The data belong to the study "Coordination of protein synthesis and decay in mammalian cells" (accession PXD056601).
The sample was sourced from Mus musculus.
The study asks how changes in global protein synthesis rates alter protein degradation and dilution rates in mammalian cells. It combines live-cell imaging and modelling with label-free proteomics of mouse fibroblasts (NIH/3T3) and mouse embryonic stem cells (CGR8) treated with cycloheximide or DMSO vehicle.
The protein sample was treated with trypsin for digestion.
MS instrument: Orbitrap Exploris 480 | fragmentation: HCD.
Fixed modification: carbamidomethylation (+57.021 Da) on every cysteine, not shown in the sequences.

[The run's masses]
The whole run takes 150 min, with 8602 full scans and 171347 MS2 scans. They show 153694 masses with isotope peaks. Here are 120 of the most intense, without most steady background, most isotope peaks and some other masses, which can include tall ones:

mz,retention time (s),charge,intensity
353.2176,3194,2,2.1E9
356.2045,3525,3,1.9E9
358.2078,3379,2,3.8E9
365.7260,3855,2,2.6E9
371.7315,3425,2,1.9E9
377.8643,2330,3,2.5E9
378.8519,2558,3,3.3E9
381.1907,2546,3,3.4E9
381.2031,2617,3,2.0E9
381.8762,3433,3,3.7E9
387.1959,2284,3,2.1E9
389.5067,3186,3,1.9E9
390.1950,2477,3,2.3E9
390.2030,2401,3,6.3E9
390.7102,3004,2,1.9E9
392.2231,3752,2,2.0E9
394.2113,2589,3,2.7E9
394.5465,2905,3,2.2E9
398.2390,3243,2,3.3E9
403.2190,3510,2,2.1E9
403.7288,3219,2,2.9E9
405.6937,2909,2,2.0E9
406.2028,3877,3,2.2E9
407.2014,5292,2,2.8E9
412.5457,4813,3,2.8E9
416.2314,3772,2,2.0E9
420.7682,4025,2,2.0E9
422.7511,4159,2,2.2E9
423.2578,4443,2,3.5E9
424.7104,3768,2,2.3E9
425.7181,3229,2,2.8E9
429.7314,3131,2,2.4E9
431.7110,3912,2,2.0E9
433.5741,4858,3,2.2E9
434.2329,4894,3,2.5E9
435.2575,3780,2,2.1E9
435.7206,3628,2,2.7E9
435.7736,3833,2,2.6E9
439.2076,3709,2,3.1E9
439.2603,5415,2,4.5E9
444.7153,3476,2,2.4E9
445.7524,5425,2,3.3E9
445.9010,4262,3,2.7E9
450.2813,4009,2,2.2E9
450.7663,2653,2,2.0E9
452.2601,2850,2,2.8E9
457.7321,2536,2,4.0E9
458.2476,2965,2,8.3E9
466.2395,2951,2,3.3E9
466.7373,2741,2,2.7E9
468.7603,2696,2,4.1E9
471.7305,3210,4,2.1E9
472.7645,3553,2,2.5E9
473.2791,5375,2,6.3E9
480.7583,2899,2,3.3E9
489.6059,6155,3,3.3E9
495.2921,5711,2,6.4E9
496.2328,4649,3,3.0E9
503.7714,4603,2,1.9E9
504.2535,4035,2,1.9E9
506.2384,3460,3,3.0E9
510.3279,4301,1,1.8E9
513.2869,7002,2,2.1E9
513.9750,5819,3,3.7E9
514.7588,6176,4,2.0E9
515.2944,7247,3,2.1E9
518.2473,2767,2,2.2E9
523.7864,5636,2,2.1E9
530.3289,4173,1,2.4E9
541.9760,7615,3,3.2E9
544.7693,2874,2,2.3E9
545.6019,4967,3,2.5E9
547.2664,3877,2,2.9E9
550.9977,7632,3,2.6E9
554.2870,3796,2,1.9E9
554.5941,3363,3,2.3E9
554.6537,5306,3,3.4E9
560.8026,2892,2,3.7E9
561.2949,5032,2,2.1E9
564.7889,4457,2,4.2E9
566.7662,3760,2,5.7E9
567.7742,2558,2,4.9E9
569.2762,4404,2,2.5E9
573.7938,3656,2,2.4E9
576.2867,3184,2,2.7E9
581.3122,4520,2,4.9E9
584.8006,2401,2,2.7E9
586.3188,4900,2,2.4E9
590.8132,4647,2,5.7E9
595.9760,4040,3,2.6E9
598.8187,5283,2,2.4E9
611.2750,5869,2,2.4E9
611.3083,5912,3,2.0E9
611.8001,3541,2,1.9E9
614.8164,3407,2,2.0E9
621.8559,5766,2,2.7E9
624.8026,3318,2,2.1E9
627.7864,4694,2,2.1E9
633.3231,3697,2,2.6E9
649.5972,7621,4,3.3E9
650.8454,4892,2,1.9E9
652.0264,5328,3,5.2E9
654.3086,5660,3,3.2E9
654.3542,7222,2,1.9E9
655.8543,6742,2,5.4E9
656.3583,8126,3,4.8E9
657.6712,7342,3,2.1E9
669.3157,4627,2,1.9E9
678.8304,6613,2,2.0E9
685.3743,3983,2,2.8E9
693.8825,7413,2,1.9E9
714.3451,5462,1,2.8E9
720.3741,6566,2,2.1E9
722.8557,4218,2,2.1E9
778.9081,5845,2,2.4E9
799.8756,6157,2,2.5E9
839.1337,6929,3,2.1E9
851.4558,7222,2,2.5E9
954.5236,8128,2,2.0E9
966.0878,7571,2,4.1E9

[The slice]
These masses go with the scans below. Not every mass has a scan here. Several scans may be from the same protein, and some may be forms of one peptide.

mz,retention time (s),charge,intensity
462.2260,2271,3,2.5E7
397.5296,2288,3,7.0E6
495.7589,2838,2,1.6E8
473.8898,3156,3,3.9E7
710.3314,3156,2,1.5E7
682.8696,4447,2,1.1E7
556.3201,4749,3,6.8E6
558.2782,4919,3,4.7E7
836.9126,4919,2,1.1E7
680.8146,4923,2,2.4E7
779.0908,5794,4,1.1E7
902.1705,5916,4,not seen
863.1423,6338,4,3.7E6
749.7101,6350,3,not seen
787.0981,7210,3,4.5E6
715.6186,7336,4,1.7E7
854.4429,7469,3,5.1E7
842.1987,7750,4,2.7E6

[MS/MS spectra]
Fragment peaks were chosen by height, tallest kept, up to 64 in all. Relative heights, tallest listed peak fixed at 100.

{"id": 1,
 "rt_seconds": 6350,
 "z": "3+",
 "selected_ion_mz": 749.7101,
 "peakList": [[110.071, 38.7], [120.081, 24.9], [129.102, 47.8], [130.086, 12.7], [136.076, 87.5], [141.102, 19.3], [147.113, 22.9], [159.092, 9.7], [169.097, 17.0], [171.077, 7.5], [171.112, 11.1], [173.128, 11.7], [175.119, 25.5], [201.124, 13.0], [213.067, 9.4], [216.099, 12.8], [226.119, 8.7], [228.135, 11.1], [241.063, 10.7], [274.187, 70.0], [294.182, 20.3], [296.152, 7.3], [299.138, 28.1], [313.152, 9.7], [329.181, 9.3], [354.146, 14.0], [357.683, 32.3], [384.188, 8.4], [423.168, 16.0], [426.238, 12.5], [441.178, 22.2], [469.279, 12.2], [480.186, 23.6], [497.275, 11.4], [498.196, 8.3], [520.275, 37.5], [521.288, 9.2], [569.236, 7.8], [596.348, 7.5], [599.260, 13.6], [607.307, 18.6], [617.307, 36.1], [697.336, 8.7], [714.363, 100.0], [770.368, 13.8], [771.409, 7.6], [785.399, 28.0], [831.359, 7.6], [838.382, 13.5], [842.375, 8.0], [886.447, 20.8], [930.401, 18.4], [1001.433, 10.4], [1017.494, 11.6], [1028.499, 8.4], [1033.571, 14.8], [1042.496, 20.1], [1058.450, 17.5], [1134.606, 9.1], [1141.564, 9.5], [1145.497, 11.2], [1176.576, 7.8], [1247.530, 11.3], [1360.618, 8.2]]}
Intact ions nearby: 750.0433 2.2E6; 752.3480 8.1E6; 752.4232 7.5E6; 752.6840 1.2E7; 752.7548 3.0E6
Peptide candidates:
1. APTNIVYKIDDMTAPPMDVR | 99%
Protein: Replication protein A 32 kDa subunit (Rpa2, Q62193)
Marked peaks:
136.076: Imm-Y
141.102: a2
169.097: b2
175.119: y1
216.099: int. TN
228.135: int. NI
274.187: y2
313.152: int. PTN
329.181: int. TNI
357.683: y6^2
384.188: b4
426.238: int. PTNI
441.178: int. PPMD
469.279: a5
497.275: b5
520.275: int. YKID
596.348: b6
607.307: b11-NH3^2
617.307: y5
697.336: y6-NH3
714.363: y6
785.399: y7
886.447: y8
1017.494: y9
1028.499: b19-NH3^2
1247.530: y11
1360.618: y12

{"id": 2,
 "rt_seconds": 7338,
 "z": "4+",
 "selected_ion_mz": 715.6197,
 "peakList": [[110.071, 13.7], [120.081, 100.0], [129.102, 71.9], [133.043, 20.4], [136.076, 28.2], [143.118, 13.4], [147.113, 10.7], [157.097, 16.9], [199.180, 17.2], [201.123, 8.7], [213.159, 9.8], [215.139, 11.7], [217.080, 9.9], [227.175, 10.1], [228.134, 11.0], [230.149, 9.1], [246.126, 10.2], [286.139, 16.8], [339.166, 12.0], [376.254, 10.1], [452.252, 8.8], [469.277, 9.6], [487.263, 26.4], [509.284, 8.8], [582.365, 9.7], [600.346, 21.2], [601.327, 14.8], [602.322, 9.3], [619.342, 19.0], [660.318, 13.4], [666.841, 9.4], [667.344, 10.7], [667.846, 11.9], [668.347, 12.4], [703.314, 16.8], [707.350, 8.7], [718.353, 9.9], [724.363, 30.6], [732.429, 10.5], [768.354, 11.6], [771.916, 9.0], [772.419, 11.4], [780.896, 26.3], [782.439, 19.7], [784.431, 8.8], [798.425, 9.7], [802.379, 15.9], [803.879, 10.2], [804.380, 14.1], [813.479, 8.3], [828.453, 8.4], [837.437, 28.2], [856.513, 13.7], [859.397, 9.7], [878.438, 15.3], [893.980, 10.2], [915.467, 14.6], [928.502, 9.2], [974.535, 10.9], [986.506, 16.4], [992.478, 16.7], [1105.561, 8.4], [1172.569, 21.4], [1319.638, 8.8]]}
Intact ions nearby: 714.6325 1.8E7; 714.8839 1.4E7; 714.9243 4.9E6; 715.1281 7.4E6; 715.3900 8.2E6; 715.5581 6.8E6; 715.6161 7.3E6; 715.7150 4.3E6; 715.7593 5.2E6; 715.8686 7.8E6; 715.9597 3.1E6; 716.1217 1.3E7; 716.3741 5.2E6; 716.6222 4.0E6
Peptide candidates:
1. QVQLLAEMCILIDENDNKIGADTKK | 99%
Protein: Isopentenyl-diphosphate Delta-isomerase 1 (Idi1, P58044)
Marked peaks:
129.102: y1-H2O
133.043: Imm-C(cam)
147.113: y1
228.134: b2
339.166: b3-NH3
376.254: y3
452.252: b4-NH3
469.277: b4
582.365: b5
601.327: y6-H2O
602.322: y11^2
619.342: y6
666.841: y12^2
667.344: y12^2+i
667.846: y12^2+2i
668.347: y12^2+3i
732.429: y7
780.896: y14^2
782.439: b7
837.437: y15^2
893.980: y16^2
Probable co-eluting peptide: GIDVQQVSLVINYDLPTNR (3+), giving b3 286.139, y4 487.263, y5 600.346, y7 878.438, y8 992.478, y9 1105.561

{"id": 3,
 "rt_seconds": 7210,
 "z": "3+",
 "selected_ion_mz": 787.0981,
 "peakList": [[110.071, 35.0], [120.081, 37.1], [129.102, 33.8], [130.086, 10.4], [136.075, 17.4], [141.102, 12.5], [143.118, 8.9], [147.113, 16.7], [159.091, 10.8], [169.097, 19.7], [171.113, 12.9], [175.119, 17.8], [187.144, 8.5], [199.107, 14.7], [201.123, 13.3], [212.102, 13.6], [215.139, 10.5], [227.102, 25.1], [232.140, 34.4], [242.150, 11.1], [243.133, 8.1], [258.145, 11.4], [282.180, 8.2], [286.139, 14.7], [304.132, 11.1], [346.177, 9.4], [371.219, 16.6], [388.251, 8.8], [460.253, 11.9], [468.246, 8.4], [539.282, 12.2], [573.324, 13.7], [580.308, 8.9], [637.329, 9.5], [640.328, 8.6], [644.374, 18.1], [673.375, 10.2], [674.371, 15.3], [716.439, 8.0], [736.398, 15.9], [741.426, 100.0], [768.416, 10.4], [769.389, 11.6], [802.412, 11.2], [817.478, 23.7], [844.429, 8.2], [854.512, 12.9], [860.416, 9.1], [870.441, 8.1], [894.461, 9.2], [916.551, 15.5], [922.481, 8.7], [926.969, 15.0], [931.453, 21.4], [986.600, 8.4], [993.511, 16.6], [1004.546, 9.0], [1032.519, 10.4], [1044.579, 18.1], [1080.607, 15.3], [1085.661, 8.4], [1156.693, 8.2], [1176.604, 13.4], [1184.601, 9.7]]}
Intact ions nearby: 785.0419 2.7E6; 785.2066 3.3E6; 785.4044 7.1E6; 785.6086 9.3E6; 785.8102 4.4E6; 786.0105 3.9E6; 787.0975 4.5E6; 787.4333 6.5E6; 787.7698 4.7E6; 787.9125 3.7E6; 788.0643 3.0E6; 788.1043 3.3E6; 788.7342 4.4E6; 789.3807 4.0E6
Peptide candidates:
1. KCLSALEELGTLQVTSQILQK | 90%
Protein: Hepatoma-derived growth factor-related protein 2 (Hdgfl2, Q3UMU9)
Marked peaks:
129.102: y1-H2O
130.086: y1-NH3
147.113: y1
258.145: y2-NH3
388.251: y3
673.375: b6
716.439: y6
802.412: b7
817.478: y7
916.551: y8
931.453: b8
1184.601: b11-H2O

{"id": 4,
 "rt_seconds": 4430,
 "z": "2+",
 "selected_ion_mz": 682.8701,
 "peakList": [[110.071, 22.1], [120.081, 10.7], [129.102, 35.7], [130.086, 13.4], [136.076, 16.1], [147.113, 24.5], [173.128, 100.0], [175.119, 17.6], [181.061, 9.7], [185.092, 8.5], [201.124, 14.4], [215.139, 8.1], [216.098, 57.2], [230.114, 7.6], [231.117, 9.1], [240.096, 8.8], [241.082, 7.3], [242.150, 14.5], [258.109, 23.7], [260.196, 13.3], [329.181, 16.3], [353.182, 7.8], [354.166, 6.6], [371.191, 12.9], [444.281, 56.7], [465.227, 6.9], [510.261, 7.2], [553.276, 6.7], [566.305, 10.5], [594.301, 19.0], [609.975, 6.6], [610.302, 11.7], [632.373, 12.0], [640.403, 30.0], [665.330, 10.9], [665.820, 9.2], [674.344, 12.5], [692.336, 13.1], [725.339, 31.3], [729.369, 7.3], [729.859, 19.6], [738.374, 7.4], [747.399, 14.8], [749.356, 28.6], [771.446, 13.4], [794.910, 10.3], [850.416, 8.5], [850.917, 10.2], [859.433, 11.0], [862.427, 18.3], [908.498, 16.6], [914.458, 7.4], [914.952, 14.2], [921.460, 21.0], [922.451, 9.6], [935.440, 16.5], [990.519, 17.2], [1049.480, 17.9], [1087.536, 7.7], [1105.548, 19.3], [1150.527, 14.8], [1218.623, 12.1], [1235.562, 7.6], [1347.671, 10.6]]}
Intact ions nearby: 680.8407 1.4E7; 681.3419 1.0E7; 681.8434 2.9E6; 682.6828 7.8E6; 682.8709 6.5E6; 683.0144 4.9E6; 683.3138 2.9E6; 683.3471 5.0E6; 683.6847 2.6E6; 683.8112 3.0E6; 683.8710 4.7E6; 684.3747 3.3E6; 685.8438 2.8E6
Peptide candidates:
1. SQLQHMPVPSIK | 99%
Protein: Replication protein A 32 kDa subunit (Rpa2, Q62193)
Marked peaks:
110.071: Imm-H
129.102: y1-H2O
130.086: y1-NH3
147.113: y1
216.098: b2
260.196: y2
329.181: b3
354.166: b6-H2O^2
444.281: y4
465.227: int. HMPV
553.276: b10^2
566.305: a5
594.301: b5
640.403: y6
725.339: b6
771.446: y7
908.498: y8
921.460: b8
1087.536: b10-H2O
1105.548: b10
1218.623: b11
Probable co-eluting peptide: SIQEIQELDKDDESLRK (3+), giving b2 201.124, y5 632.373, y6 747.399, y7 862.427, y8 990.519, y11 1347.671

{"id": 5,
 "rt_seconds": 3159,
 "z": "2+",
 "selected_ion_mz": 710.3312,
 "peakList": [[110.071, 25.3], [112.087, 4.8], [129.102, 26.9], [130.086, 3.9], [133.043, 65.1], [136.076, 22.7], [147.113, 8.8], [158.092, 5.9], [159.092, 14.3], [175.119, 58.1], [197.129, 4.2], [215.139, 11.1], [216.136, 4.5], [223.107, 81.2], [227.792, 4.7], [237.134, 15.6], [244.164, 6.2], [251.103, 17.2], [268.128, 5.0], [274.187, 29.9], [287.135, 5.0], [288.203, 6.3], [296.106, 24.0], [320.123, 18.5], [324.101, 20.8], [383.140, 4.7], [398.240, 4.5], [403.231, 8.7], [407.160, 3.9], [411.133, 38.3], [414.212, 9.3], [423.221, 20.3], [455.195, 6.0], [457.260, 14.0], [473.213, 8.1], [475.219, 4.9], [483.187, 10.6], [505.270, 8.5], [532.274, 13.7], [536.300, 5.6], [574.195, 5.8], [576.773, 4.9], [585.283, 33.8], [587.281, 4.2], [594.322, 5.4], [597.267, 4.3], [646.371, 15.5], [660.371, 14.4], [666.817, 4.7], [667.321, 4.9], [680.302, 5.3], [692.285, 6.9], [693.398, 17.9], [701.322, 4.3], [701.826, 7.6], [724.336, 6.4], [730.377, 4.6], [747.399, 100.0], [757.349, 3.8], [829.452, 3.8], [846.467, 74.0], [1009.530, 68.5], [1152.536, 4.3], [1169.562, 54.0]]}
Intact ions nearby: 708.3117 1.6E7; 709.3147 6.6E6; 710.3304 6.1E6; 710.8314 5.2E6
Peptide candidates:
1. SYCYVSKEEVR | 99%
Protein: Isopentenyl-diphosphate Delta-isomerase 1 (Idi1, P58044)
Marked peaks:
112.087: Imm-R-NH3
133.043: Imm-C(cam)
136.076: Imm-Y
158.092: y1-NH3
175.119: y1
216.136: int. SK
223.107: a2
251.103: b2
274.187: y2
296.106: int. YC-CO
324.101: int. YC
383.140: a3
403.231: y3
411.133: b3
505.270: y8^2
532.274: y4
574.195: b4
576.773: y9-NH3^2
585.283: y9^2
660.371: y5
666.817: y10^2
667.321: y10^2+i
701.322: p-H2O^2
730.377: y6-NH3
747.399: y6
846.467: y7
1009.530: y8
1152.536: y9-NH3
1169.562: y9

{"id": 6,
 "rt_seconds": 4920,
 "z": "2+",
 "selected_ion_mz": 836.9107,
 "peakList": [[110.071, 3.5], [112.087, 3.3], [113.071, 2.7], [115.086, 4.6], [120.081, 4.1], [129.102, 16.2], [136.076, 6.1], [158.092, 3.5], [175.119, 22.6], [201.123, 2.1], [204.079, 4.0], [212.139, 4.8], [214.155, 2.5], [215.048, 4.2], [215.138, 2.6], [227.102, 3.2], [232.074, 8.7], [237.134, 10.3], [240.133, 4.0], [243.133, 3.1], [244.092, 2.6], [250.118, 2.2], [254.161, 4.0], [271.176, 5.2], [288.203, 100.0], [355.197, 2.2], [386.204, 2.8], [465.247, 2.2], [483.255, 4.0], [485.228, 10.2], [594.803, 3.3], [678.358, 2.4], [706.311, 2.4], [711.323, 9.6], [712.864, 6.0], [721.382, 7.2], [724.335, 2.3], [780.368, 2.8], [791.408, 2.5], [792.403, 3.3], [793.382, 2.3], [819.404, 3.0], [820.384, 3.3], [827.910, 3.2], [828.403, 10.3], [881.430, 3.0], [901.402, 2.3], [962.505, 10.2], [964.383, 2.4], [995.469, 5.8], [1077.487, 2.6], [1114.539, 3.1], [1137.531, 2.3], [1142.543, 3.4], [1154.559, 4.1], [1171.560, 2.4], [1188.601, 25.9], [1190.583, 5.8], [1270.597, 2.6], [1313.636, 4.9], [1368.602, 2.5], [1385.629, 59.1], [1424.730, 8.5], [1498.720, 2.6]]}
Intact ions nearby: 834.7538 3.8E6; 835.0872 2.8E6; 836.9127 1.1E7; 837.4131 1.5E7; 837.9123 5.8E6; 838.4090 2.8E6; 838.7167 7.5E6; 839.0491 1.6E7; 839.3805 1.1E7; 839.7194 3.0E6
Peptide candidates:
1. ACPRPEGLNFQDLR | 99%
Protein: Replication protein A 32 kDa subunit (Rpa2, Q62193)
Marked peaks:
112.087: Imm-R-NH3
120.081: Imm-F
158.092: y1-NH3
175.119: y1
204.079: a2
227.102: int. PE
232.074: b2
244.092: int. QD
254.161: int. PR
271.176: y2-NH3
288.203: y2
386.204: y3-NH3
485.228: b4
594.803: y10^2
678.358: y5
711.323: b6
712.864: y12-NH3^2
721.382: y12^2
792.403: y6
827.910: p-H2O^2
828.403: p-NH3^2
881.430: b8
962.505: y8
995.469: b9
1114.539: a10
1142.543: b10
1188.601: y10
1270.597: b11
1368.602: b12-NH3
1385.629: b12
1424.730: y12-NH3
1498.720: b13

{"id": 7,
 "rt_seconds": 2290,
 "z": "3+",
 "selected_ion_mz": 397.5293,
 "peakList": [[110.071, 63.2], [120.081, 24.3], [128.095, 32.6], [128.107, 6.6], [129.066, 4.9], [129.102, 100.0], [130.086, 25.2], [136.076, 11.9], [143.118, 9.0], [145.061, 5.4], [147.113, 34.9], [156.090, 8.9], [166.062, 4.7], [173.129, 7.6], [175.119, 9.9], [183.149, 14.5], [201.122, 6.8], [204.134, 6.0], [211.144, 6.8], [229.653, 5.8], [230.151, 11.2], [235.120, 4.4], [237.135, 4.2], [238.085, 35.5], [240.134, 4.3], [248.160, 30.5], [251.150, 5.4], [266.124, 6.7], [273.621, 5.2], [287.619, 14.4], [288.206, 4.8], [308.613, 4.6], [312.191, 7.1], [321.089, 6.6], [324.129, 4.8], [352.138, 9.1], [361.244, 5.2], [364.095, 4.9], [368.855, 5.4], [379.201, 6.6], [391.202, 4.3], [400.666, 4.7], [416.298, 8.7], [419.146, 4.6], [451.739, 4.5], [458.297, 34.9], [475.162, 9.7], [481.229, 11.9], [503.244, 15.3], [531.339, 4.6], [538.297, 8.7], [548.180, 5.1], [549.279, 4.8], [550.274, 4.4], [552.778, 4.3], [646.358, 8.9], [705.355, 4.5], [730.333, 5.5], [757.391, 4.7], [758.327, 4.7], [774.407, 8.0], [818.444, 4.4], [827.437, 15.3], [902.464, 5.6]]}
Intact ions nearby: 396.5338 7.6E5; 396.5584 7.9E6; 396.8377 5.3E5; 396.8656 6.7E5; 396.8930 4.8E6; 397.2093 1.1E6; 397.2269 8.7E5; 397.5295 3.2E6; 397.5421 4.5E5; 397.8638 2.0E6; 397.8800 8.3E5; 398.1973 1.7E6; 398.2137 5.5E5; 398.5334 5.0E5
Peptide candidates:
1. GSSGQQGQKGEK | 90%
Protein: Macrophage receptor MARCO (Marco, Q60754)
Marked peaks:
129.102: y1-H2O
130.086: y1-NH3
145.061: b2
147.113: y1
379.201: y7-NH3^2
451.739: y8^2
646.358: y6
757.391: y7-NH3
774.407: y7
902.464: y8

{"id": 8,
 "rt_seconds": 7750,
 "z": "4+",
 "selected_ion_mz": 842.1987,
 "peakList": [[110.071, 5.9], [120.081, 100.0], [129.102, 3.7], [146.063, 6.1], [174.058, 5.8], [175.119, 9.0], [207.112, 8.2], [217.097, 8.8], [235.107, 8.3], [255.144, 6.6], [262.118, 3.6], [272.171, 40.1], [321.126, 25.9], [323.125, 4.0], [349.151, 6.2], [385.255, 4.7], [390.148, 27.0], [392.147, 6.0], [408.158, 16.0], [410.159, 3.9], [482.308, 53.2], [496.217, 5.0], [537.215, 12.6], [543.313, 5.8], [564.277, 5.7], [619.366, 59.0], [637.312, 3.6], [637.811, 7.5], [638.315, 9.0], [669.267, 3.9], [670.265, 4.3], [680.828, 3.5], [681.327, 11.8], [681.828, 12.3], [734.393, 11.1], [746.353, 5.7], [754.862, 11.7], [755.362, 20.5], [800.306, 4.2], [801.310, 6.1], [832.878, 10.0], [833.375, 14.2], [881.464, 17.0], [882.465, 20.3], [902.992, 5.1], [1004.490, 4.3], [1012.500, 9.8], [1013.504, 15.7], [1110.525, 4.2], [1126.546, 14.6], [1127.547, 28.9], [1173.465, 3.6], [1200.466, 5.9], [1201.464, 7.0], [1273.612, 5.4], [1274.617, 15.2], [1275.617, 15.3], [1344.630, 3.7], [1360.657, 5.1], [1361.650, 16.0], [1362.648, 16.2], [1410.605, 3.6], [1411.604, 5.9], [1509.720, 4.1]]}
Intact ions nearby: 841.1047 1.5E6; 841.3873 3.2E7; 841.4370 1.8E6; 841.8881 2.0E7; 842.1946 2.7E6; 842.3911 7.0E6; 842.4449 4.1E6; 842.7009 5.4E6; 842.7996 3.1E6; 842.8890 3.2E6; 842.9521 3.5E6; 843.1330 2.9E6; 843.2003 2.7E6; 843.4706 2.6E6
Peptide candidates:
1. IKEGSVIDHIQLISVGDMIEAINGQSLLGCR | 50%
2. MPEFGVERDLSVYNLLLDVFPKEVFRPR | 5%
Protein: PDZ domain-containing protein GIPC1 (Gipc1, Q9Z0G0), if the peptide is right
Marked peaks (best match):
110.071: Imm-H
175.119: y1
902.992: b17^2
1004.490: y9

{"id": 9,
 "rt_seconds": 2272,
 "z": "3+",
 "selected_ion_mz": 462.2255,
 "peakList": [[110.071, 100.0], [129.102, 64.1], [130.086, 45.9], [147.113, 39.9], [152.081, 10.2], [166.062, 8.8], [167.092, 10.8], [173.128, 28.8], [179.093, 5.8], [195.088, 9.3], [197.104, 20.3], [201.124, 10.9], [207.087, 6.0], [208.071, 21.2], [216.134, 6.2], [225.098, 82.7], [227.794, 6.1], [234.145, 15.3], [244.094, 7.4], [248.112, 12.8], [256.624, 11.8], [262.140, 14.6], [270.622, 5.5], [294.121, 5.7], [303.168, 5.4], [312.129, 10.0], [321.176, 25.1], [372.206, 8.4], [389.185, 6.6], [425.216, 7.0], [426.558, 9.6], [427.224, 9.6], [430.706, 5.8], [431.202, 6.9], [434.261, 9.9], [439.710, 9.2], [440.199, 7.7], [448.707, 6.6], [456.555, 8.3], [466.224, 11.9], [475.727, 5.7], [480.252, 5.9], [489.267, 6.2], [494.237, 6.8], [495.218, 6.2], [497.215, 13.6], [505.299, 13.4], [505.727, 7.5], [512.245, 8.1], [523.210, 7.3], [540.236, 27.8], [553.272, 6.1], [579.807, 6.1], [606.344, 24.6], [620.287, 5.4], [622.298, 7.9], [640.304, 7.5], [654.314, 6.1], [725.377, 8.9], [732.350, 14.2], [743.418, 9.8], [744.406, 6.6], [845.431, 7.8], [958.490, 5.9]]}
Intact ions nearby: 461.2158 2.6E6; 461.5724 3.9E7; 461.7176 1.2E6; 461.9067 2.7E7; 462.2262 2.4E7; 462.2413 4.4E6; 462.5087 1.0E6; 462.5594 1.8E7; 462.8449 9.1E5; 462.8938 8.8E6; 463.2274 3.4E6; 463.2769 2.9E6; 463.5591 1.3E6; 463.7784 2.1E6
Peptide candidates:
1. KNCHLNENIDK | 99%
Protein: Isopentenyl-diphosphate Delta-isomerase 1 (Idi1, P58044)
Marked peaks:
110.071: Imm-H
129.102: y1-H2O
130.086: y1-NH3
147.113: y1
262.140: y2
270.622: b4^2
448.707: b7^2
456.555: p-NH3^3
489.267: y4
494.237: int. HLNE
497.215: b8-NH3^2
505.727: b8^2
523.210: b4-NH3
540.236: b4
732.350: y6
845.431: y7
Probable co-eluting peptide: SHSLSQHTAISSK (3+), giving b2 225.098, y2 234.145, b3 312.129, y3 321.176, b4 425.216, y4 434.261, y5 505.299, b5 512.245, y6 606.344, b6 640.304, y9 958.490

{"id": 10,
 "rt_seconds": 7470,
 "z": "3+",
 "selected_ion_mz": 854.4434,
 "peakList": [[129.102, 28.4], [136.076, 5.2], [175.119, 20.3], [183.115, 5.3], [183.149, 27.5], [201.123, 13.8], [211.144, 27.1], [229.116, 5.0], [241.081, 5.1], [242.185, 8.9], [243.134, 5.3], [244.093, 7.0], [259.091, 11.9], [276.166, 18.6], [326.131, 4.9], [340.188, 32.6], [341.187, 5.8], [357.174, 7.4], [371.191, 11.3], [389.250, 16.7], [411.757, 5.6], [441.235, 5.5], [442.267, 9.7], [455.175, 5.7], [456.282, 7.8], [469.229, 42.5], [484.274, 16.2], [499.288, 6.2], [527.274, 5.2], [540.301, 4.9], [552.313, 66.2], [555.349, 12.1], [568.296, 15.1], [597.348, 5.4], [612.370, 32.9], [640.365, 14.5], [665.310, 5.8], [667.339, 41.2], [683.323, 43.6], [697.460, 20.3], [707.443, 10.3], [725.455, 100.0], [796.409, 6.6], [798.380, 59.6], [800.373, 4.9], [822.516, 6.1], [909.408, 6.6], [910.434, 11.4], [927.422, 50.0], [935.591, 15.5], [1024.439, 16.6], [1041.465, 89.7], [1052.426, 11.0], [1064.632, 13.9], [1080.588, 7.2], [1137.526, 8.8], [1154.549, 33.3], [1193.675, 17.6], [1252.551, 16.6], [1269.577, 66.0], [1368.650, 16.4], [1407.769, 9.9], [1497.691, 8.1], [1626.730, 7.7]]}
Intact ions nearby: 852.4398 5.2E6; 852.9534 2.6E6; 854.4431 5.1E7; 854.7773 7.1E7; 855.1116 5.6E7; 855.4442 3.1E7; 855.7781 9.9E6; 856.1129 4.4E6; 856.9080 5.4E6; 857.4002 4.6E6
Peptide candidates:
1. LKAELGIPLEEVDLNEMDYLTR | 99%
Protein: Isopentenyl-diphosphate Delta-isomerase 1 (Idi1, P58044)
Marked peaks:
136.076: Imm-Y
175.119: y1
183.149: int. IP-CO
201.123: int. EV-CO
211.144: int. IP
229.116: int. EV
241.081: int. EE-H2O
242.185: b2
243.134: int. EL
244.093: int. NE
259.091: int. EE
276.166: y2
340.188: int. PLE
357.174: int. LNE
371.191: int. AELG
389.250: y3
411.757: b8^2
442.267: b4
469.229: int. PLEE
552.313: y4
555.349: b5
568.296: int. PLEEV
597.348: b11^2
612.370: b6
667.339: y5
683.323: int. PLEEVD
697.460: a7
707.443: b7-H2O
725.455: b7
798.380: y6
909.408: y7-H2O
927.422: y7
935.591: b9
1024.439: y8-NH3
1041.465: y8
1064.632: b10
1137.526: y9-NH3
1154.549: y9
1193.675: b11
1252.551: y10-NH3
1269.577: y10
1368.650: y11
1407.769: b13
1497.691: y12
1626.730: y13

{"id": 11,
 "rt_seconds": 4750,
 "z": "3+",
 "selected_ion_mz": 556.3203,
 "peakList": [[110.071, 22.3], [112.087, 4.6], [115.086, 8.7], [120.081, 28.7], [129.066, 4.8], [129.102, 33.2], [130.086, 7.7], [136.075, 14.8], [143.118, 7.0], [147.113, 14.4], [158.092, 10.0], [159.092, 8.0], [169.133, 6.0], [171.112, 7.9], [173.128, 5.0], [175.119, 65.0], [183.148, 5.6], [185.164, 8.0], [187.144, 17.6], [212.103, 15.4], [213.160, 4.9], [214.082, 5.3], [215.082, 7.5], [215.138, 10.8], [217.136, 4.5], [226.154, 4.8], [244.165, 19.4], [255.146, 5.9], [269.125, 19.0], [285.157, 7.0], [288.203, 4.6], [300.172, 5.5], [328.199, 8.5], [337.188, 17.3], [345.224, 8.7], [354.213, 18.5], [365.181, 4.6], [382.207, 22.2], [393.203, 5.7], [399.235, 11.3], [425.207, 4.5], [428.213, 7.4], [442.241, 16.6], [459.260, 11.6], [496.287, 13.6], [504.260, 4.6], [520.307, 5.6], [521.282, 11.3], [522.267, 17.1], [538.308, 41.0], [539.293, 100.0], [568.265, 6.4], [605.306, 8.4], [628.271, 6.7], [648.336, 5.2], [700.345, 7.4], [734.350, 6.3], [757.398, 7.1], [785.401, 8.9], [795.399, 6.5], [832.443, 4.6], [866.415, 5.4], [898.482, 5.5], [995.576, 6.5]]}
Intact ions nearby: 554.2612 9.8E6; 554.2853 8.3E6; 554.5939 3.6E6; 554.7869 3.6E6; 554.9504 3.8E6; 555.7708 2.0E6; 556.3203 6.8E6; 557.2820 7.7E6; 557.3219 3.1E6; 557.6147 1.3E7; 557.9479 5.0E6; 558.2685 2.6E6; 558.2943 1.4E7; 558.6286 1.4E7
Peptide candidates: none found

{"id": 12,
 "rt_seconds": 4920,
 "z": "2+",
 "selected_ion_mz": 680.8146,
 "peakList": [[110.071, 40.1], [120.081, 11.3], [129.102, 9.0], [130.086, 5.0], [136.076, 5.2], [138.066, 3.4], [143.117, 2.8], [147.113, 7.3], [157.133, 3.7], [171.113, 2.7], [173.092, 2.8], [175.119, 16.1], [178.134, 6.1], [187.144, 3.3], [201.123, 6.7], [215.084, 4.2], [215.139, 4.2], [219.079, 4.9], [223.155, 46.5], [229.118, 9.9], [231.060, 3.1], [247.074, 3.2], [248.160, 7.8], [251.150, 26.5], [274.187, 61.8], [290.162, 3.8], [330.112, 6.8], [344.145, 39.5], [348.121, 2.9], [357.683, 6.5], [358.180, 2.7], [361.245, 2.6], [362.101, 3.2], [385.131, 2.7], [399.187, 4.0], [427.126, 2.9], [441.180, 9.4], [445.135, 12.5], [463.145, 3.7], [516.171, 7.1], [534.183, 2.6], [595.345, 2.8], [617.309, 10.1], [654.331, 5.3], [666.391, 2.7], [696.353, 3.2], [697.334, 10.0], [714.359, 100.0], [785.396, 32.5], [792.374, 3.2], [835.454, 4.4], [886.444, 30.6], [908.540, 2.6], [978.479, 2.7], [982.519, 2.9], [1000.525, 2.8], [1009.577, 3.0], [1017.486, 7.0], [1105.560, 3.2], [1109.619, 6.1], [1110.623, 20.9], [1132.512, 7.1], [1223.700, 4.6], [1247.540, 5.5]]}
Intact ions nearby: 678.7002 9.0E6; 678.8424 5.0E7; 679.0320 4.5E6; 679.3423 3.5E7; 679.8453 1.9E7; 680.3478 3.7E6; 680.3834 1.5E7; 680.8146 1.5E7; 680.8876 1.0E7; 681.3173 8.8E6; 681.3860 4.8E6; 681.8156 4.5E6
Compared with scan 1, this peptide measures about 886.49 Da lighter. Shared peaks include that scan's y2, y5, y6, y6^2, y7, y8, y9 and y11.
Peptide candidates:
1. IDDMTAPPMDVR | 99%
Protein: Replication protein A 32 kDa subunit (Rpa2, Q62193)
Marked peaks:
173.092: int. TA
175.119: y1
201.123: a2
219.079: int. DM-CO
229.118: b2
231.060: int. DD
247.074: int. DM
274.187: y2
330.112: int. DMT-H2O
344.145: b3
348.121: int. DMT
357.683: y6^2
362.101: int. DDM
441.180: int. PPMD
463.145: int. DDMT
617.309: y5
696.353: y6-H2O
697.334: y6-NH3
714.359: y6
785.396: y7
886.444: y8
1017.486: y9
1132.512: y10
1247.540: y11

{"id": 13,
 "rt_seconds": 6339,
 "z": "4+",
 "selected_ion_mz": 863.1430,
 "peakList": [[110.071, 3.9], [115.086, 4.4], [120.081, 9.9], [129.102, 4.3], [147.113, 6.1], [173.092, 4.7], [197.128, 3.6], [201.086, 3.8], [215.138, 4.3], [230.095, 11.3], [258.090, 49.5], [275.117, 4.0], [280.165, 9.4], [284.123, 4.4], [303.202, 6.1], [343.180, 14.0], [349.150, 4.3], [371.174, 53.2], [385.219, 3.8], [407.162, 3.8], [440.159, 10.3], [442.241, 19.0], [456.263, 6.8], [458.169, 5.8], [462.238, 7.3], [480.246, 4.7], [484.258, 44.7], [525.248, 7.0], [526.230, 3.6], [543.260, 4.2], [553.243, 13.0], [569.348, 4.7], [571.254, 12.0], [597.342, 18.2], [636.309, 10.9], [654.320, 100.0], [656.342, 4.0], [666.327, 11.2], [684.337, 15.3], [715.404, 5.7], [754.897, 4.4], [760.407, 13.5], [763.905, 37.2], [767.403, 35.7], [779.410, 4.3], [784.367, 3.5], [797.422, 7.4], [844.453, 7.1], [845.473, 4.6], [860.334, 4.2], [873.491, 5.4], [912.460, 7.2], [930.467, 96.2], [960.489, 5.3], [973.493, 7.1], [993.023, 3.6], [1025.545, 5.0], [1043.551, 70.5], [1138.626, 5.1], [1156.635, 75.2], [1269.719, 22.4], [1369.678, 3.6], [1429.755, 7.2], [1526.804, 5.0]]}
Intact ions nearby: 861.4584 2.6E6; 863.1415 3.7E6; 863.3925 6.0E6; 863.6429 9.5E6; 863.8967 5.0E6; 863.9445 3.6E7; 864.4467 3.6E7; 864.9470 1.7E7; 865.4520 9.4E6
Peptide candidates:
1. ITFPGCFTNSCCSHPLSNPGELEENNAIGVK | 60%
Protein: Isopentenyl-diphosphate Delta-isomerase 1 (Idi1, P58044), if the peptide is right
Marked peaks:
110.071: Imm-H
120.081: Imm-F
129.102: y1-H2O
147.113: y1
197.128: b2-H2O
215.138: b2
303.202: y3
715.404: y7
844.453: y8
973.493: y9
Probable co-eluting peptide: EAPCILIYIPDGHTK (2+), giving b2 201.086, y3 385.219, y4 442.241, b4 458.169, b5 571.254, y6 654.320, b6 684.337, y7 767.403, b7 797.422, y8 930.467, b8 960.489, y9 1043.551, y10 1156.635, y11 1269.719, y12 1429.755, y13 1526.804

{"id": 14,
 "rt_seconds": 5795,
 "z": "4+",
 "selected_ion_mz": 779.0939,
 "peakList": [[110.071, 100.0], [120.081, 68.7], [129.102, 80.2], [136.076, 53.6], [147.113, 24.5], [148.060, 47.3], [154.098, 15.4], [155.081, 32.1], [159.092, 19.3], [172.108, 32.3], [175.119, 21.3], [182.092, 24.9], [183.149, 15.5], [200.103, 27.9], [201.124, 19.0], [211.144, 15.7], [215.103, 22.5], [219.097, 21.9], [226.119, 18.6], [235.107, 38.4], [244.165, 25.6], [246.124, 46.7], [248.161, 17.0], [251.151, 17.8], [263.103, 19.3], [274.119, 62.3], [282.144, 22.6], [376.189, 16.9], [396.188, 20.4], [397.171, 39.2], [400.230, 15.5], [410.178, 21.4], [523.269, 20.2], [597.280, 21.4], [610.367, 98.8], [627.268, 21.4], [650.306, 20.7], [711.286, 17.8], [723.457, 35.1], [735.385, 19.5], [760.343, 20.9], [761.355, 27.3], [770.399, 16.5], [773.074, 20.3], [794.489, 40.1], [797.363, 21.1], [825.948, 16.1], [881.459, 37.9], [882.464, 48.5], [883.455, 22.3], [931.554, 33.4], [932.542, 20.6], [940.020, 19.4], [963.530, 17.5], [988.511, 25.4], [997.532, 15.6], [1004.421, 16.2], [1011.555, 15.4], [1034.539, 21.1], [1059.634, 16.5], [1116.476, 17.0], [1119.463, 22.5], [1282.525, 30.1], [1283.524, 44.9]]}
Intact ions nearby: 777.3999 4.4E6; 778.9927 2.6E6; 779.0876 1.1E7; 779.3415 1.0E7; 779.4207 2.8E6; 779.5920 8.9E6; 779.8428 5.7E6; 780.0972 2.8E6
Peptide candidates:
1. QAVDFLCNEGHIYSTVDDDHFKSTDAE | 60%
Protein: Replication protein A 32 kDa subunit (Rpa2, Q62193), if the peptide is right
Marked peaks:
110.071: Imm-H
120.081: Imm-F
136.076: Imm-Y
148.060: y1
172.108: a2
182.092: b2-H2O
200.103: b2
219.097: y2
282.144: b3-NH3
376.189: int. DFL
396.188: b4-H2O
397.171: b4-NH3
627.268: b11-H2O^2
650.306: y6
797.363: y7
1116.476: b10-H2O

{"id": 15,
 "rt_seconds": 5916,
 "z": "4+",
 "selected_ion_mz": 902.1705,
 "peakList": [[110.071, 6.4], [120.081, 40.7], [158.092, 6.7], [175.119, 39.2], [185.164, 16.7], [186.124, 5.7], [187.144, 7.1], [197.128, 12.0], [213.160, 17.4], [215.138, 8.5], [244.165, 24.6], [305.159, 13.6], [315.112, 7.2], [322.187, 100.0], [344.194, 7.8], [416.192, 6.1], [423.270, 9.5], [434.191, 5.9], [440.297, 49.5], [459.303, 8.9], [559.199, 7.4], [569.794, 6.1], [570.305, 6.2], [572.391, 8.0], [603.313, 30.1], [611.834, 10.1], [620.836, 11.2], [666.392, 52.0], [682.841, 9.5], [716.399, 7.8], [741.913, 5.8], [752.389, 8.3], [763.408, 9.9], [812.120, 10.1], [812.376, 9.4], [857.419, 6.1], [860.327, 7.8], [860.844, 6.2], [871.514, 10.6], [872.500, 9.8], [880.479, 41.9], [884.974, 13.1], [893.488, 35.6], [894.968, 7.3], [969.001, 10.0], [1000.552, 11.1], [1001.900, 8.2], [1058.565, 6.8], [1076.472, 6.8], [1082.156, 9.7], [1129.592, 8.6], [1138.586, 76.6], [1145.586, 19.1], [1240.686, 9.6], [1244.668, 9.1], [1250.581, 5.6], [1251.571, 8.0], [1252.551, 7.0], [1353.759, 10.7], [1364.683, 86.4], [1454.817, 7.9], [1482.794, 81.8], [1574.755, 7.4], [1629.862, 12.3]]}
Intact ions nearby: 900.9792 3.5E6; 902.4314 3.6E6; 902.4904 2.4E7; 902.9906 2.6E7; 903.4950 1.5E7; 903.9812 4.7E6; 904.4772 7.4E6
Peptide candidates:
1. ITFPGCFTNSCCSHPLSNPGELEENNAIGVKR | 90%
Protein: Isopentenyl-diphosphate Delta-isomerase 1 (Idi1, P58044)
Marked peaks:
110.071: Imm-H
120.081: Imm-F
158.092: y1-NH3
175.119: y1
187.144: a2
197.128: b2-H2O
215.138: b2
344.194: b3-H2O
459.303: y4
572.391: y5
763.408: y14^2
871.514: y8
969.001: y18^2
1000.552: y9
1082.156: y29^3
1129.592: y10
Probable co-eluting peptide: LVARPEPATGFTLEFR (2+), giving b2 213.160, y2 322.187, b4 440.297, b6 666.392, y10 1138.586, b13 1353.759, y12 1364.683, b14 1482.794, b15 1629.862

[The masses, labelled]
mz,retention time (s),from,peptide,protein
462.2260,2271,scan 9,KNCHLNENIDK,Idi1
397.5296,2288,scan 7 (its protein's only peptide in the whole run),GSSGQQGQKGEK,Marco (rests on one peptide)
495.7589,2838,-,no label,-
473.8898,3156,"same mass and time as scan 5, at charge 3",SYCYVSKEEVR,Idi1
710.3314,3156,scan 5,SYCYVSKEEVR,Idi1
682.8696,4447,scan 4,SQLQHMPVPSIK,Rpa2
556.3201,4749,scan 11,no label,-
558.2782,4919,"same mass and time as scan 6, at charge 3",ACPRPEGLNFQDLR,Rpa2
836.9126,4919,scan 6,ACPRPEGLNFQDLR,Rpa2
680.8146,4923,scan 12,IDDMTAPPMDVR,Rpa2
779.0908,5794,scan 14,QAVDFLCNEGHIYSTVDDDHFKSTDAE (uncertain),"Rpa2, if the peptide is right"
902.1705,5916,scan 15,ITFPGCFTNSCCSHPLSNPGELEENNAIGVKR,Idi1
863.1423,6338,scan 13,ITFPGCFTNSCCSHPLSNPGELEENNAIGVK (uncertain),"Idi1, if the peptide is right"
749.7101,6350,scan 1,APTNIVYKIDDMTAPPMDVR,Rpa2
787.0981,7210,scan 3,KCLSALEELGTLQVTSQILQK,Hdgfl2
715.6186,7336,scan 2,QVQLLAEMCILIDENDNKIGADTKK,Idi1
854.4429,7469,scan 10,LKAELGIPLEEVDLNEMDYLTR,Idi1
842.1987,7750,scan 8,IKEGSVIDHIQLISVGDMIEAINGQSLLGCR (uncertain),"Gipc1, if the peptide is right"

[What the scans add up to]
- Scans 1, 4, 6 and 12: 4 peptides of Replication protein A 32 kDa subunit (Rpa2, Q62193). These scans cover residues 86-105 and 218-243 of its 270 residues. Scan 14 may belong here too.
- Scans 2, 5, 9, 10 and 15: 5 peptides of Isopentenyl-diphosphate Delta-isomerase 1 (Idi1, P58044). These scans cover residues 13-47, 75-106, 112-133 and 170-180 of its 227 residues. Scan 13 may belong here too.